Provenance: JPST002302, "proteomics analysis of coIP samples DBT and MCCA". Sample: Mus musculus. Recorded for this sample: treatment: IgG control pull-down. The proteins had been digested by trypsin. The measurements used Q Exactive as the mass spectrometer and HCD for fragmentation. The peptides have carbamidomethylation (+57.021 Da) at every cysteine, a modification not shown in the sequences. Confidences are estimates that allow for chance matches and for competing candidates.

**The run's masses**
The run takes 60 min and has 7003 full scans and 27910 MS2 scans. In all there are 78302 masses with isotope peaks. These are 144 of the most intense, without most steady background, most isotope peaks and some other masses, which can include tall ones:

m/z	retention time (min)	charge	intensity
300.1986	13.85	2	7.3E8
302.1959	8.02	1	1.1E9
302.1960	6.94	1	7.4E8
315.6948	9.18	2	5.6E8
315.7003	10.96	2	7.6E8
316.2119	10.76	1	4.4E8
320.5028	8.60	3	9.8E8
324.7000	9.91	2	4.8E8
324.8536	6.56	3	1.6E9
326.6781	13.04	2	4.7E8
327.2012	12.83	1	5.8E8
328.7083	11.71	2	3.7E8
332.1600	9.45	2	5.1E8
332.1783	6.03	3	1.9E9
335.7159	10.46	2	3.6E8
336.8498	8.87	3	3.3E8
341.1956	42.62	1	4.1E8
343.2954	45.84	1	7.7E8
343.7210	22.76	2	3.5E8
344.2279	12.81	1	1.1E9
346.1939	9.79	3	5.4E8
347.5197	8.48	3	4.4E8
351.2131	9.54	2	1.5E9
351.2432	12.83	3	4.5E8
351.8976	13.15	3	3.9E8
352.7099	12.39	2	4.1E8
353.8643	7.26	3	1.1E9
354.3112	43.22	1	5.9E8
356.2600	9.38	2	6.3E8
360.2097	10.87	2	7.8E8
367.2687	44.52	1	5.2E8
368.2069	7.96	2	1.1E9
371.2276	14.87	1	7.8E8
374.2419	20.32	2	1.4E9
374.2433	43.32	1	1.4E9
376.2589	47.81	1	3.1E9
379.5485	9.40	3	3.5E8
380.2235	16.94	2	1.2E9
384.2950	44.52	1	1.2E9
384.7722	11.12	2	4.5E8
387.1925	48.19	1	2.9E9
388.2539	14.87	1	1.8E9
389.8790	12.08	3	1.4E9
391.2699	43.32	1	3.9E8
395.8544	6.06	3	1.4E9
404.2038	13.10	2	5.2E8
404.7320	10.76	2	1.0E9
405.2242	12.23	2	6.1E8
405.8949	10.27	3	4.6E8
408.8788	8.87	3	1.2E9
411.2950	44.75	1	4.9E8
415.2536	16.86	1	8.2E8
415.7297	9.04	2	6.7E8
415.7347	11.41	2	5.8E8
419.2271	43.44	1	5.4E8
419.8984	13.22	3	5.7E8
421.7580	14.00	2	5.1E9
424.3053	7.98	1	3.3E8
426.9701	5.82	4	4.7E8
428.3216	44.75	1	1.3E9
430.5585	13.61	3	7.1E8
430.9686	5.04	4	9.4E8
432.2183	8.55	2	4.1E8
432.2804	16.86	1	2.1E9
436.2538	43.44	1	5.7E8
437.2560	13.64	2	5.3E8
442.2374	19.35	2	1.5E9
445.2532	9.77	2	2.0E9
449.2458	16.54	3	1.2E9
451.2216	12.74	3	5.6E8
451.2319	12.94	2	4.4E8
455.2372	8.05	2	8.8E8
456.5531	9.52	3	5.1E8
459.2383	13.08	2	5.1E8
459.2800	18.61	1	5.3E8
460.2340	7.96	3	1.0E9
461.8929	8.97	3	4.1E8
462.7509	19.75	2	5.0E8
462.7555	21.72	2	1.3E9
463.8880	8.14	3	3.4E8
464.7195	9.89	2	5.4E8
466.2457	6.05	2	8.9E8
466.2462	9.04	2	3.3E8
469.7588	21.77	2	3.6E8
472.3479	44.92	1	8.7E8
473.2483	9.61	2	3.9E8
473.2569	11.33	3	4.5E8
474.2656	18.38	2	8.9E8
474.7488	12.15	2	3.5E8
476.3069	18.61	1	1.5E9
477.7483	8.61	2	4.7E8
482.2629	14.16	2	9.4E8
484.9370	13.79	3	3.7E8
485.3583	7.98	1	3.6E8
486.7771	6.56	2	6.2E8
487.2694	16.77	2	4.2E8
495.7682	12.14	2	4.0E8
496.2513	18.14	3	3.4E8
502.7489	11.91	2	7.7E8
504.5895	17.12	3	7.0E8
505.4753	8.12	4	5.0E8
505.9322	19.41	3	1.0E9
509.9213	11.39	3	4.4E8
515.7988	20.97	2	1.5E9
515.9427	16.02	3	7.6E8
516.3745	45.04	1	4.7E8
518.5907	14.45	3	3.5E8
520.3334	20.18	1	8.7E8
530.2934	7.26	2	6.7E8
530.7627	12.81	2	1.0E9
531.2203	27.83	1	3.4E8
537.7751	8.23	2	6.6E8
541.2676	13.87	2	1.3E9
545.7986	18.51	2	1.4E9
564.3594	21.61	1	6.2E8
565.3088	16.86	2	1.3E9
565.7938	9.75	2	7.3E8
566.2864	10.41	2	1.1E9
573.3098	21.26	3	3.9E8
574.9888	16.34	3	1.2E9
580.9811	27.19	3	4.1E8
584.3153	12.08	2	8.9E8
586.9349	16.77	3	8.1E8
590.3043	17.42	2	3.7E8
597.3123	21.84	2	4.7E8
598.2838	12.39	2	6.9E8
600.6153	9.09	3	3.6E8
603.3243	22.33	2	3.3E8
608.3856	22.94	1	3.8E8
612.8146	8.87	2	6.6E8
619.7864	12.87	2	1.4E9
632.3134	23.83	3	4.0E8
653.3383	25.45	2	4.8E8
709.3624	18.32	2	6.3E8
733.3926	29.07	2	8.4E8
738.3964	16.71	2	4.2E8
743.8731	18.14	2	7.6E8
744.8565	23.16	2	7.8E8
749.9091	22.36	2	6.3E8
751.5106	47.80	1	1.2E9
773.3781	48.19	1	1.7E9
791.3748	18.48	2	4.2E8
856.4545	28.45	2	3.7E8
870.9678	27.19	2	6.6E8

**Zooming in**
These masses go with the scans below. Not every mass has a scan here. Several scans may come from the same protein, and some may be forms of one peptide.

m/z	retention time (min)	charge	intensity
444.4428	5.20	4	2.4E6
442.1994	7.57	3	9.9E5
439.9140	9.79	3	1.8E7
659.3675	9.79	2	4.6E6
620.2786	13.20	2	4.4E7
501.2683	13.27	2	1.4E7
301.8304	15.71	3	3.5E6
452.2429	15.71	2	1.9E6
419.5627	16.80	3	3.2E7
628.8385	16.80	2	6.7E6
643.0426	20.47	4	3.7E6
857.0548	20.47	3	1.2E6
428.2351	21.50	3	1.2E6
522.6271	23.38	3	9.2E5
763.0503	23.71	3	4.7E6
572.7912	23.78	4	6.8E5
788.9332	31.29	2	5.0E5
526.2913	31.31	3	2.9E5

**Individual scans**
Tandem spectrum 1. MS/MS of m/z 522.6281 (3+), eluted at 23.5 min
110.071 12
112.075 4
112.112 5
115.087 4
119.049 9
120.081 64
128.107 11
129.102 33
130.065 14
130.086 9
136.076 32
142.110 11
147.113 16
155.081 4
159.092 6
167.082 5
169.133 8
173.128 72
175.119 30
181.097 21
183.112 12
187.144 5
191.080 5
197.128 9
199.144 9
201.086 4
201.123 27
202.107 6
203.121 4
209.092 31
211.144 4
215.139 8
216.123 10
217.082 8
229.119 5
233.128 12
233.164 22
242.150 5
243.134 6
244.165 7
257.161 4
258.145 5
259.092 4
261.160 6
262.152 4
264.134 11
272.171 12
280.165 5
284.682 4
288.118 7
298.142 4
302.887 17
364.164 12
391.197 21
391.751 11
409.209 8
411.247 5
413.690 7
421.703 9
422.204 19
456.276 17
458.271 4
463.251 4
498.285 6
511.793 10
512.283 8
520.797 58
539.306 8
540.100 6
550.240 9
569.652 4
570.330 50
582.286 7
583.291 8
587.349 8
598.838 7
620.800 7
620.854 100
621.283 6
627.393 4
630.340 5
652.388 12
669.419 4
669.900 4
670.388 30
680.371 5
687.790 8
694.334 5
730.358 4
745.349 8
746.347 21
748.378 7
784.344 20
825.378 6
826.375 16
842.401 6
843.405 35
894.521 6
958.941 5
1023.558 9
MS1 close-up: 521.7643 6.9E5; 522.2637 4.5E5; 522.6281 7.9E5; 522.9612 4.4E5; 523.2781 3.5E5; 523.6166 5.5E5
Ions assigned:
175.12 y1+ +R
272.17 y2+ +P
669.42 y5+ +LQR
391.75 y6++ +I
456.28 y7++ +E
520.80 y8++ +Q(+0.98)
570.33 y9++ +V
620.85 y10++ +T
670.39 y11++ +V
411.25 y3-NH3+
539.31 y4-NH3+
652.39 y5-NH3+
894.52 y7-NH3+
1023.56 y8-NH3+
511.79 y8-H2O++
512.28 y8-NH3++
209.09 b2-H2O+
409.21 b4-H2O+
Sequence: EPVTVQ(+0.98)EILQRPR
Match confidence: high
Protein: Myosin-binding protein C, cardiac-type (Mybpc3, O70468)

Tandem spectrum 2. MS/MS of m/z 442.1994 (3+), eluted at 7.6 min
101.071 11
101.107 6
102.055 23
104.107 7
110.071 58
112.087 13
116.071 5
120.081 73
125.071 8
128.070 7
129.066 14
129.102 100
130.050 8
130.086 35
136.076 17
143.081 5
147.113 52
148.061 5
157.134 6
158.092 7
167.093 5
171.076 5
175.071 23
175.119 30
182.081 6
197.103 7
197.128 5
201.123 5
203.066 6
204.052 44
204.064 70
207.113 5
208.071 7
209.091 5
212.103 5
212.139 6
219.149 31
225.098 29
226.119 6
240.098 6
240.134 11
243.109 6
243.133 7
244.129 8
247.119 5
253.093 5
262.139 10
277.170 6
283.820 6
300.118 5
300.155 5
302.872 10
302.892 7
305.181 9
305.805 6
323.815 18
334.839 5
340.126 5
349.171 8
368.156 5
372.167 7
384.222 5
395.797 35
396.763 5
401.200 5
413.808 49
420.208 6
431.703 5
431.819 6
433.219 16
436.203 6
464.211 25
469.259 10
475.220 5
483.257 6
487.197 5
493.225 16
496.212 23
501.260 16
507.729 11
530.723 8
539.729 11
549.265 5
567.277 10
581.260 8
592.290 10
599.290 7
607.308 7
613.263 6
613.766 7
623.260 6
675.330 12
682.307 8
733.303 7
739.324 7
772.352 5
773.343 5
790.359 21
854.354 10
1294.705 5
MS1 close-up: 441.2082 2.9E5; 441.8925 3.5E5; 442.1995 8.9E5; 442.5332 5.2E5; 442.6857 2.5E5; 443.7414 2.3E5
Ions assigned:
147.11 y1+ +K
262.14 y2+ +D
349.17 y3+ +S
436.20 y4+ +S
493.23 y5+ +G
247.12 y5++
592.29 y6+ +V
739.32 y7+ +M(+15.99)
854.35 y8+ +N(+0.98)
496.21 y9++ +H
539.73 y10++ +S
613.26 y11++ +F
733.30 b6+
129.10 y1-H2O+
130.09 y1-NH3+
244.13 y2-H2O+
475.22 y5-H2O+
675.33 y7-CH4SO+
790.36 y8-CH4SO+
464.21 y9-CH4SO++
507.73 y10-CH4SO++
530.72 y10-H2O++
581.26 y11-CH4SO++
219.15 a2+
340.13 SHN(+0.98) internal
372.17 FSH internal
487.20 FSHN(+0.98) internal
101.11 imm. K
110.07 imm. H
120.08 imm. F
613.77 y11++ 13C
Sequence: VFSHN(+0.98)M(+15.99)VGSSDK
Match confidence: high
Protein: Myosin-binding protein C, cardiac-type (Mybpc3, O70468)

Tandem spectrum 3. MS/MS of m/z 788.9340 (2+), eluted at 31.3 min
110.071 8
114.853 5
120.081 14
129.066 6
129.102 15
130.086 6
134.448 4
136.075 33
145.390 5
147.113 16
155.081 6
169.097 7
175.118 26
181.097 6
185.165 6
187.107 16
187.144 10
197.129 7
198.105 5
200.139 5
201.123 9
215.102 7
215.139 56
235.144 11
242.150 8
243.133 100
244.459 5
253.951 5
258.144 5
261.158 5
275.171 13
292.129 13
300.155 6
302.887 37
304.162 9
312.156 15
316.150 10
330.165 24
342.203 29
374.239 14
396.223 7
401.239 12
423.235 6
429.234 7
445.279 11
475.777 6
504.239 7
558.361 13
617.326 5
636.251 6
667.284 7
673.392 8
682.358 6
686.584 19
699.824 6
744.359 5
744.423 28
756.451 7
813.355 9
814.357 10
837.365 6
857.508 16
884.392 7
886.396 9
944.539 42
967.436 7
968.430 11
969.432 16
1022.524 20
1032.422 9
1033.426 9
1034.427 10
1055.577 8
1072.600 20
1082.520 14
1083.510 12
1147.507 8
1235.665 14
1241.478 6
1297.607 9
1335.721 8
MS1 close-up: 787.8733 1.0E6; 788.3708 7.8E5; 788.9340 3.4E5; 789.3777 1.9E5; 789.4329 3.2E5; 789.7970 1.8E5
Ions assigned:
147.11 y1+ +K
275.17 y3+ +GA
374.24 y4+ +V
445.28 y5+ +A
558.36 y6+ +L
673.39 y7+ +D
744.42 y8+ +A
857.51 y9+ +I
944.54 y10+ +S
1072.60 y11+ +Q
1235.67 y12+ +Y
243.13 b2+ +LE
342.20 b3+ +V
129.10 y1-H2O+
130.09 y1-NH3+
200.14 y2-H2O+
201.12 y2-NH3+
258.14 y3-NH3+
1055.58 y11-NH3+
215.14 a2+
129.07 GA internal
292.13 YQ internal
300.16 IAD internal
136.08 imm. Y
Sequence: LEVYQSIADLAVGAK
Match confidence: high
Protein: Myosin-binding protein C, cardiac-type (Mybpc3, O70468)

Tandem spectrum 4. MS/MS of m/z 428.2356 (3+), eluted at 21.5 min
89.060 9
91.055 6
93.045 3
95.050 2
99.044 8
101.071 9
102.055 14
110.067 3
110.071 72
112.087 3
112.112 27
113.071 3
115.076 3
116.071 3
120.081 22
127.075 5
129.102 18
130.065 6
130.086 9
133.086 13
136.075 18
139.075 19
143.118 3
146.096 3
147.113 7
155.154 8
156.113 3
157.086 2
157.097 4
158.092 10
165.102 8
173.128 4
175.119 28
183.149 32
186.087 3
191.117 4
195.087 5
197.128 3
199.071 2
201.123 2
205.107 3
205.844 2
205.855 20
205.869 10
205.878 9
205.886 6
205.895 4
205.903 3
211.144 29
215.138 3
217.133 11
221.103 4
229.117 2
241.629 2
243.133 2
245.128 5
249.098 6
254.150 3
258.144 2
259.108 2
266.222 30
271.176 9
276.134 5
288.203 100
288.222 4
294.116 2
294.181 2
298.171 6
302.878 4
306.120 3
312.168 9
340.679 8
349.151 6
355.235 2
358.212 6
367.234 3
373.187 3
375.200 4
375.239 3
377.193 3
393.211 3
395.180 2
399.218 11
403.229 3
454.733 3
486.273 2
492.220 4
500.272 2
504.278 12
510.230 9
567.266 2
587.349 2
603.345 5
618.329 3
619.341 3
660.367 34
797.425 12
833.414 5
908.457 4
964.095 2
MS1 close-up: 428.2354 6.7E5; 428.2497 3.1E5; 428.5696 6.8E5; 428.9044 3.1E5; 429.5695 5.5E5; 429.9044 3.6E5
Ions assigned:
175.12 y1+ +R
288.20 y2+ +L
403.23 y3+ +D
504.28 y4+ +T
603.35 y5+ +V
660.37 y6+ +G
797.43 y7+ +H
399.22 y7++
211.14 b2+ +(+26.02)-IA
358.21 b3+ +F
486.27 b4+ +Q
312.17 b5++ +H
340.68 b6++ +G
158.09 y1-NH3+
271.18 y2-NH3+
908.46 y8-NH3+
454.73 y8-NH3++
112.11 a1+
183.15 a2+
129.10 GV-CO internal
157.10 GV internal
173.13 VT-CO internal
195.09 HG internal
201.12 VT internal
229.12 DL internal
258.14 GVT internal
276.13 FQ internal
101.07 imm. Q
110.07 imm. H
112.09 imm. R-NH3
120.08 imm. F
Sequence: (+26.02)-IAFQHGVTDLR
Match confidence: fairly high
Protein: a variant or close relative of Myosin-binding protein C, cardiac-type (Mybpc3, O70468)

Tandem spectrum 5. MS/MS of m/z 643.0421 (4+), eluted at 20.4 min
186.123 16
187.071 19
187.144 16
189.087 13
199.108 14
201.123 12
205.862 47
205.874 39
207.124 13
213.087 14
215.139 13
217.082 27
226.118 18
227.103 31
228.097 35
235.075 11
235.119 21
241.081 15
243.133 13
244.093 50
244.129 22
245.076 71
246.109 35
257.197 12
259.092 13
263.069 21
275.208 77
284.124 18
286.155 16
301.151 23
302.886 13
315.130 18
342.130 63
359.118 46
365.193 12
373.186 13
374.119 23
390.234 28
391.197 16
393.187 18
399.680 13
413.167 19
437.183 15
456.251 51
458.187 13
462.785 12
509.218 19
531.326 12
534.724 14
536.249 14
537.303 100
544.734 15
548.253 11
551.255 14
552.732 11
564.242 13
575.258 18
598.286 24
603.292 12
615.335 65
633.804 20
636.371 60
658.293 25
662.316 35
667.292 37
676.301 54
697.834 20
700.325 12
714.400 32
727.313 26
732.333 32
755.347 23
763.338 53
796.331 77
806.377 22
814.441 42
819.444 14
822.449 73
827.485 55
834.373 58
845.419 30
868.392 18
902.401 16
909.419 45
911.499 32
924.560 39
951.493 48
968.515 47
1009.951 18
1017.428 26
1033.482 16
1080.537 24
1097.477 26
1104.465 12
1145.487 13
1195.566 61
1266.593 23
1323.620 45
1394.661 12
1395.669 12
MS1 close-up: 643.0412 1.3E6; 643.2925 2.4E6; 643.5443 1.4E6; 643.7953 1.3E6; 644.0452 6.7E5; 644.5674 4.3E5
Ions assigned:
275.21 y2+ +KK
390.23 y3+ +D
537.30 y4+ +F
636.37 y5+ +V
822.45 y6+ +W
951.49 y7+ +E
1080.54 y8+ +E
1195.57 y9+ +D
598.29 y9++
1266.59 y10+ +A
633.80 y10++
1323.62 y11+ +G
662.32 y11++
1394.66 y12+ +A
697.83 y12++
755.35 y13++ +D
868.39 y15++ +PE
1009.95 y18++ +PDA
551.26 b6+
763.34 b8+ +PD
834.37 b9+ +A
257.20 y2-H2O+
806.38 a9+
228.10 STG-H2O internal
244.09 DAG internal
246.11 STG internal
284.12 PDA internal
315.13 DAGA internal
342.13 PED internal
374.12 DEE internal
391.20 FDK internal
393.19 TGPH internal
413.17 DAPE internal
548.25 WVFD internal
1395.67 y12+ 13C
Sequence: ASTGPHPDAPEDAGADEEWVFDKK
Match confidence: high
Protein: a variant or close relative of Myosin-binding protein C, cardiac-type (Mybpc3, O70468)

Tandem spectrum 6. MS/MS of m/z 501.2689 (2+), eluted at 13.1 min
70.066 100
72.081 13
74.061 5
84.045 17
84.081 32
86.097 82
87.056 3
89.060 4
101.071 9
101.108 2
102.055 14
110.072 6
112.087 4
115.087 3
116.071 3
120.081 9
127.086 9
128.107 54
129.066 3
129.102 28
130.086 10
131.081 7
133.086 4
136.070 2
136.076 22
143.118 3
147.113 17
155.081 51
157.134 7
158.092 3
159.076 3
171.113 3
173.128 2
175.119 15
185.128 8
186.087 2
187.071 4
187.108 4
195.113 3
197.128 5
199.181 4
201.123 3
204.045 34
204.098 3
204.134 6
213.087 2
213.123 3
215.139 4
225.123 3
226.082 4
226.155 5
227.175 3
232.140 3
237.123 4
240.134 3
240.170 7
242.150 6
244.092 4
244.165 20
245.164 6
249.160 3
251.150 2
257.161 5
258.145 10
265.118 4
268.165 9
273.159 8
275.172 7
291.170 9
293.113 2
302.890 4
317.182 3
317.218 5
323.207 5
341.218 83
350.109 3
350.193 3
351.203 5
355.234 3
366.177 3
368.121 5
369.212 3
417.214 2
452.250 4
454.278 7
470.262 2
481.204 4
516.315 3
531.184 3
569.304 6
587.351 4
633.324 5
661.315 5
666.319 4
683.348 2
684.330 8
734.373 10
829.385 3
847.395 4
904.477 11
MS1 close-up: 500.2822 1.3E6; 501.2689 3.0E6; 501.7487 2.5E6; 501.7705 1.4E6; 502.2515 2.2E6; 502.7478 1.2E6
Ions assigned:
147.11 y1+ +K
244.17 y2+ +P
341.22 y3+ +P
470.26 y4+ +E
633.32 y5+ +Y
734.37 y6+ +T
904.48 y8+ +GI
155.08 b2+ +PG
268.17 b3+ +I
369.21 b4+ +T
661.32 b6+ +YE
129.10 y1-H2O+
130.09 y1-NH3+
226.16 y2-H2O+
323.21 y3-H2O+
452.25 y4-H2O+
351.20 b4-H2O+
127.09 a2+
240.17 a3+
143.12 GI-CO internal
171.11 GI internal
195.11 PP internal
197.13 IT-H2O internal
215.14 IT internal
237.12 TY-CO internal
265.12 TY internal
293.11 YE internal
70.07 imm. P
74.06 imm. T
84.05 imm. E-H2O
84.08 imm. K-NH3
86.10 imm. L/I
101.11 imm. K
102.06 imm. E
136.08 imm. Y
Sequence: PGITYEPPK
Match confidence: high
Protein: Myosin-binding protein C, cardiac-type (Mybpc3, O70468)

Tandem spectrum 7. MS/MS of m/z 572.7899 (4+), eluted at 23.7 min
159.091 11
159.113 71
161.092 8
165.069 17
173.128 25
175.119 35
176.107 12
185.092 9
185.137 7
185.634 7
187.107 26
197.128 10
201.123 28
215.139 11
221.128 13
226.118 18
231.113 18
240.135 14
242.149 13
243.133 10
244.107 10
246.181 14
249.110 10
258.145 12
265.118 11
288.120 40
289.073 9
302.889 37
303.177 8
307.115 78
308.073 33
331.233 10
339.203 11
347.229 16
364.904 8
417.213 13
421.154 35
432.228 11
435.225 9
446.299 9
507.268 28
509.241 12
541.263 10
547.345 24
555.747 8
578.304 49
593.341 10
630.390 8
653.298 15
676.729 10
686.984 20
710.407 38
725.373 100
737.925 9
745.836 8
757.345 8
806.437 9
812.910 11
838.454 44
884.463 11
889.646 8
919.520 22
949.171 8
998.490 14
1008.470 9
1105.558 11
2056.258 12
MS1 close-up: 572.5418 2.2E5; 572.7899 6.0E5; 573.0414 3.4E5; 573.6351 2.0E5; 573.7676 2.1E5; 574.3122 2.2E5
Ions assigned:
246.18 y2+ +VK
347.23 y3+ +T
446.30 y4+ +V
547.35 y5+ +T
710.41 y6+ +Y
812.91 y15++
187.11 b2+ +SV
435.23 b4+ +FT
215.14 y4-NH3++
417.21 b4-H2O+
159.11 a2+
Sequence: SVFTVEGAEKEDEGVYTVTVK isolated at M+1
Match confidence: fairly high
Protein: Myosin-binding protein C, cardiac-type (Mybpc3, O70468)

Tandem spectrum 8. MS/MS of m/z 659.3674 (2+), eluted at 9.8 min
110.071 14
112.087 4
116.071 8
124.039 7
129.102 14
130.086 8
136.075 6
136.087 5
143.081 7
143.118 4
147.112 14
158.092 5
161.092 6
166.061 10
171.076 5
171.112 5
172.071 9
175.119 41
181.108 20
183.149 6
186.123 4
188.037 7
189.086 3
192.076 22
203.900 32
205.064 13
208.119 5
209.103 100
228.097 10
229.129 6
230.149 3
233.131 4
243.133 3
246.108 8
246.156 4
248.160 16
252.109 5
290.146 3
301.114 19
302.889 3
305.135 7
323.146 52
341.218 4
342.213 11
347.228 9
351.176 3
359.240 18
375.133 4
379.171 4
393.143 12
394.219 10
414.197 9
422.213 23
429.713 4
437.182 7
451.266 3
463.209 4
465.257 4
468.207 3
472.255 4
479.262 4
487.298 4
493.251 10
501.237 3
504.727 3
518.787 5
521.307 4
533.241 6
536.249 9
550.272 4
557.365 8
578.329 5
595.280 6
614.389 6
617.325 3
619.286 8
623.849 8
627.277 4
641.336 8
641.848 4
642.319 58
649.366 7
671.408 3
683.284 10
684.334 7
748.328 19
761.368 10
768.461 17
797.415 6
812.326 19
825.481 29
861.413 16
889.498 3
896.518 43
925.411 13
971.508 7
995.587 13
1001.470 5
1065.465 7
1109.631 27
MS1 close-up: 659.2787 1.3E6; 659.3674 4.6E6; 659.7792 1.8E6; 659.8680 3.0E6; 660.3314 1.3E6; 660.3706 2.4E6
Ions assigned:
147.11 y1+ +K
248.16 y2+ +T
347.23 y3+ +V
557.37 y5+ +PI
614.39 y6+ +G
671.41 y7+ +G
768.46 y8+ +P
825.48 y9+ +G
896.52 y10+ +A
995.59 y11+ +V
1109.63 y12+ +N
623.85 y13++ +H
209.10 b2+ +AH
323.15 b3+ +N
422.21 b4+ +V
493.25 b5+ +A
550.27 b6+ +G
761.37 b9+ +PGG
429.71 b10++ +P
971.51 b11+ +I
129.10 y1-H2O+
130.09 y1-NH3+
230.15 y2-H2O+
305.14 b3-H2O+
533.24 b6-NH3+
181.11 a2+
394.22 a4+
465.26 a5+
143.12 VA-CO internal
171.11 VA internal
252.11 HN internal
351.18 HNV internal
521.31 PGGPIV internal
110.07 imm. H
Sequence: AHNVAGPGGPIVTK
Match confidence: high
Protein: Myosin-binding protein C, cardiac-type (Mybpc3, O70468)

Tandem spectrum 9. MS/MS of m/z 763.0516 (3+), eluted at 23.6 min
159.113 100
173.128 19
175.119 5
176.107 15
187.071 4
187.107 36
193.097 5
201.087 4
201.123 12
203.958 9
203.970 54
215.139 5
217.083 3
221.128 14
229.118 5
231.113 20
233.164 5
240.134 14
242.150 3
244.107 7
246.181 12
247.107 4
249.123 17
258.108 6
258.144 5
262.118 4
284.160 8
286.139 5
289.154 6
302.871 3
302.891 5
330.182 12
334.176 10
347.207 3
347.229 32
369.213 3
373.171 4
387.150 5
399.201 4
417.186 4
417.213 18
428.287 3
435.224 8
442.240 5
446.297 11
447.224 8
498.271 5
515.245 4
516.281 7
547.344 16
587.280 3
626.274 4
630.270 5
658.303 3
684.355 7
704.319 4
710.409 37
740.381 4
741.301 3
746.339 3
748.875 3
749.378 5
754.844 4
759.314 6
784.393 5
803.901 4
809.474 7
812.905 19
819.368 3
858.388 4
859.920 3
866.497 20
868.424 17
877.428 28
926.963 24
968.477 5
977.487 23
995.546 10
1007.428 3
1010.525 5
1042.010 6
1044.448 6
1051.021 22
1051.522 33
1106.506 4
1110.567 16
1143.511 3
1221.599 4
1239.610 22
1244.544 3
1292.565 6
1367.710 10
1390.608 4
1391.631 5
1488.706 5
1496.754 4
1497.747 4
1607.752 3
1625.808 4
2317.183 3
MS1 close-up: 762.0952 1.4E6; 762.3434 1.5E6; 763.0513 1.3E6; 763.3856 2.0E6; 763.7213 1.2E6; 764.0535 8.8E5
Ions assigned:
246.18 y2+ +VK
347.23 y3+ +T
446.30 y4+ +V
547.34 y5+ +T
710.41 y6+ +Y
809.47 y7+ +V
866.50 y8+ +G
995.55 y9+ +E
498.27 y9++
1110.57 y10+ +D
1239.61 y11+ +E
1367.71 y12+ +K
684.36 y12++
1496.75 y13+ +E
748.88 y13++
784.39 y14++ +A
812.91 y15++ +G
877.43 y16++ +E
926.96 y17++ +V
977.49 y18++ +T
1051.02 y19++ +F
187.11 b2+ +SV
334.18 b3+ +F
435.22 b4+ +T
428.29 y4-H2O+
215.14 y4-NH3++
1221.60 y11-H2O+
803.90 y15-H2O++
868.42 y16-H2O++
968.48 y18-H2O++
1042.01 y19-H2O++
417.21 b4-H2O+
516.28 b5-H2O+
159.11 a2+
173.13 TV-CO internal
187.07 EG internal
201.09 AE internal
201.12 TV internal
221.13 FT-CO internal
229.12 VE internal
231.11 FT-H2O internal
240.13 EK-H2O internal
249.12 FT internal
258.11 EGA internal
258.14 EK internal
286.14 VEG internal
373.17 KED internal
387.15 EGAE internal
749.38 y13++ 13C
1051.52 y19++ 13C
1497.75 y13+ 13C
Sequence: SVFTVEGAEKEDEGVYTVTVK
Match confidence: high
Protein: Myosin-binding protein C, cardiac-type (Mybpc3, O70468)

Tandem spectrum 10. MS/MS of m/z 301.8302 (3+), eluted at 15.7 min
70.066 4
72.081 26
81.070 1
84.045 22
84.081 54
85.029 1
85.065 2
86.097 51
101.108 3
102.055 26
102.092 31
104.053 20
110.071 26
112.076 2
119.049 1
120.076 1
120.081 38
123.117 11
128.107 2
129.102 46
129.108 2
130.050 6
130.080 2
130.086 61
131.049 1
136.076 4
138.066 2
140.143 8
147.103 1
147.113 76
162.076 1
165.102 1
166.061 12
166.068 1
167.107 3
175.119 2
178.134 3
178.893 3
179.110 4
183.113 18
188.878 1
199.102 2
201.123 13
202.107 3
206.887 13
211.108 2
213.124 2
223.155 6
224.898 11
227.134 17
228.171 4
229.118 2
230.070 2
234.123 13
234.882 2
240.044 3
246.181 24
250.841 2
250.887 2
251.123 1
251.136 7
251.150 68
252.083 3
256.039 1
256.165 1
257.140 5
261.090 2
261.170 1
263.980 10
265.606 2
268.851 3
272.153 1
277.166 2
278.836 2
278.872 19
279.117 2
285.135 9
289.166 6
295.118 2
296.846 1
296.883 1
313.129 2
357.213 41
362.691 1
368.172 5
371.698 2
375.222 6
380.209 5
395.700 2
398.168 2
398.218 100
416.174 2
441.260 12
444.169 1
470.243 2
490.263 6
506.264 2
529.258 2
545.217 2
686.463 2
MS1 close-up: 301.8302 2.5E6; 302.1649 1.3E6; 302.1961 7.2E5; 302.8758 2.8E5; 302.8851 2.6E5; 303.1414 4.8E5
Ions assigned:
147.11 y1+ +K
246.18 y2+ +V
375.22 y3+ +E
506.26 y4+ +M
395.70 y6++ +HF
251.15 b2+ +LH
398.22 b3+ +F
529.26 b4+ +M
129.10 y1-H2O+
130.09 y1-NH3+
228.17 y2-H2O+
357.21 y3-H2O+
179.11 y3-H2O++
380.21 b3-H2O+
223.16 a2+
201.12 EV-CO internal
211.11 EV-H2O internal
229.12 EV internal
251.12 FM-CO internal
257.14 HF-CO internal
261.09 ME internal
279.12 FM internal
285.14 HF internal
416.17 HFM internal
545.22 HFME internal
72.08 imm. V
84.05 imm. E-H2O
84.08 imm. K-NH3
86.10 imm. L/I
101.11 imm. K
102.06 imm. E
104.05 imm. M
110.07 imm. H
120.08 imm. F
Sequence: LHFMEVK
Match confidence: high
Protein: Myosin-binding protein C, cardiac-type (Mybpc3, O70468)

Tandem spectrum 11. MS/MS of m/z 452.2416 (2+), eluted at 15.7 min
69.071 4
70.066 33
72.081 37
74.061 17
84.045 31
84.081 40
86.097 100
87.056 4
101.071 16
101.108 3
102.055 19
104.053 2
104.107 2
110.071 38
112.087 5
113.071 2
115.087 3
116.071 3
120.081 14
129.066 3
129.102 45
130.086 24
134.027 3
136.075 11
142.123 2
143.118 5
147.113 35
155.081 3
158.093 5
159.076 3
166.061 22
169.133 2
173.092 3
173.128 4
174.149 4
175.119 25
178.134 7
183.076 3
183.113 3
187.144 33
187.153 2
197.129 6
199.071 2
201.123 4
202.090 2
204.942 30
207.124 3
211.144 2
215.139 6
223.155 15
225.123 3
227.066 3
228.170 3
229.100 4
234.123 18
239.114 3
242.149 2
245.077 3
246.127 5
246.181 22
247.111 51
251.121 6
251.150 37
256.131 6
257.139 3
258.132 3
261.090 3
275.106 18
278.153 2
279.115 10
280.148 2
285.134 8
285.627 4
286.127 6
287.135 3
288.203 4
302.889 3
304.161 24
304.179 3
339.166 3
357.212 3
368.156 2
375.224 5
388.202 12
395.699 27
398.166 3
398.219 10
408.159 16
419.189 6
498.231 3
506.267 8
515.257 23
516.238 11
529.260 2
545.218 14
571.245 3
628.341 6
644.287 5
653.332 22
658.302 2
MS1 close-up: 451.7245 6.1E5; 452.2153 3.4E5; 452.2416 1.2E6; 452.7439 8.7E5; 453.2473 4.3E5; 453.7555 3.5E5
The same neutral mass as scan 10, in a different charge state and at about the same time. Shared peaks include scan 10's b2+, b3+, b4+, y1+, y2+, y3+, y4+ and y6++.
Ions assigned:
147.11 y1+ +K
246.18 y2+ +V
375.22 y3+ +E
506.27 y4+ +M
653.33 y5+ +F
395.70 y6++ +H
251.15 b2+ +LH
398.22 b3+ +F
529.26 b4+ +M
658.30 b5+ +E
129.10 y1-H2O+
130.09 y1-NH3+
228.17 y2-H2O+
357.21 y3-H2O+
256.13 b4-H2O++
223.16 a2+
408.16 FME internal
545.22 HFME internal
72.08 imm. V
84.05 imm. E-H2O
84.08 imm. K-NH3
86.10 imm. L/I
101.11 imm. K
102.06 imm. E
104.05 imm. M
110.07 imm. H
120.08 imm. F
Sequence: LHFMEVK
Match confidence: high
Protein: Myosin-binding protein C, cardiac-type (Mybpc3, O70468)

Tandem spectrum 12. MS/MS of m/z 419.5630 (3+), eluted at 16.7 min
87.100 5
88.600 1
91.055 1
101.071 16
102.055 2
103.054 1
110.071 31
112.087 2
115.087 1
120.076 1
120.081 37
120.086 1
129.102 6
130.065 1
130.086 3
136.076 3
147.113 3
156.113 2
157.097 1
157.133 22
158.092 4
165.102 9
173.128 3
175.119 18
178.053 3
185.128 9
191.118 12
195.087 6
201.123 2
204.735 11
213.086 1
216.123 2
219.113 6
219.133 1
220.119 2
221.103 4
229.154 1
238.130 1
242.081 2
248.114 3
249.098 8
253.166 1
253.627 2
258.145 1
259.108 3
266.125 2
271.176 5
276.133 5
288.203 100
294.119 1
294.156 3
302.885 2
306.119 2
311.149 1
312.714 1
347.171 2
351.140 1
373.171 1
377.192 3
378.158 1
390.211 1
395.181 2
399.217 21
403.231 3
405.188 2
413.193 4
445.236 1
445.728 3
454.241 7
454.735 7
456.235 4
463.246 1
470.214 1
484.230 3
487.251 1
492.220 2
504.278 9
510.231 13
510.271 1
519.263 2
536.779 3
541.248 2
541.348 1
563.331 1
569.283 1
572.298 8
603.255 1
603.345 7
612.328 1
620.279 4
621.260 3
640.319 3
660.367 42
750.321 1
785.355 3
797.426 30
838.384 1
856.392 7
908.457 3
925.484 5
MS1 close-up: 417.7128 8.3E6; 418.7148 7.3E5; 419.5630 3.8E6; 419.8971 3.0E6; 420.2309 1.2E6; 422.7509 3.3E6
Relative to scan 4, this peptide measures about 26.02 Da lighter. Recurring here: scan 4's y1+, y2+, y3+, y4+, y5+, y6+, y7+ and y7++. Moved by the same mass: scan 4's b2+ to 185.13.
Ions assigned:
175.12 y1+ +R
288.20 y2+ +L
403.23 y3+ +D
504.28 y4+ +T
603.35 y5+ +V
660.37 y6+ +G
797.43 y7+ +H
399.22 y7++
925.48 y8+ +Q
463.25 y8++
536.78 y9++ +F
572.30 y10++ +A
185.13 b2+ +IA
158.09 y1-NH3+
271.18 y2-NH3+
487.25 y4-NH3+
390.21 y7-H2O++
908.46 y8-NH3+
454.24 y8-H2O++
454.74 y8-NH3++
157.13 a2+
129.10 GV-CO internal
157.10 GV internal
173.13 VT-CO internal
191.12 AF-CO internal
195.09 HG internal
201.12 VT internal
219.11 AF internal
238.13 QH-CO internal
258.15 GVT internal
266.13 QH internal
276.13 FQ internal
294.16 HGV internal
347.17 AFQ internal
373.17 GVTD internal
413.19 FQH internal
470.21 FQHG internal
484.23 AFQH internal
101.07 imm. Q
110.07 imm. H
112.09 imm. R-NH3
120.08 imm. F
Sequence: IAFQHGVTDLR
Match confidence: high
Protein: a variant or close relative of Myosin-binding protein C, cardiac-type (Mybpc3, O70468)

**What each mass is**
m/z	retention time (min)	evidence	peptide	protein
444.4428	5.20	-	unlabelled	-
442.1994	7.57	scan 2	VFSHN(+0.98)M(+15.99)VGSSDK	Mybpc3
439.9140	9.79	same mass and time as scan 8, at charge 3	AHNVAGPGGPIVTK	Mybpc3
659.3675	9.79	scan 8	AHNVAGPGGPIVTK	Mybpc3
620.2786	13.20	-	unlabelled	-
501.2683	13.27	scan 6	PGITYEPPK	Mybpc3
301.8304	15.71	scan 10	LHFMEVK	Mybpc3
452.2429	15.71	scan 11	LHFMEVK	Mybpc3
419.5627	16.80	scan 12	IAFQHGVTDLR	a variant or close relative of Mybpc3
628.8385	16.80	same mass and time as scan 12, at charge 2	IAFQHGVTDLR	a variant or close relative of Mybpc3
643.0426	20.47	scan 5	ASTGPHPDAPEDAGADEEWVFDKK	a variant or close relative of Mybpc3
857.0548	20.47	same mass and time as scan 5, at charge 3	ASTGPHPDAPEDAGADEEWVFDKK	a variant or close relative of Mybpc3
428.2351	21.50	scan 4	(+26.02)-IAFQHGVTDLR	a variant or close relative of Mybpc3
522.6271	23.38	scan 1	EPVTVQ(+0.98)EILQRPR	Mybpc3
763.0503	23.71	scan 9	SVFTVEGAEKEDEGVYTVTVK	Mybpc3
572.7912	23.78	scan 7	SVFTVEGAEKEDEGVYTVTVK isolated at M+1	Mybpc3
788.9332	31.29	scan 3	LEVYQSIADLAVGAK	Mybpc3
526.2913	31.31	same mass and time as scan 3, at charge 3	LEVYQSIADLAVGAK	Mybpc3

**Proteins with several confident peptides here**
- Scans 1, 2, 3, 4, 5, 6, 7, 8, 9, 10, 11 and 12: 9 peptides of Myosin-binding protein C, cardiac-type (Mybpc3, O70468) or of its close relatives.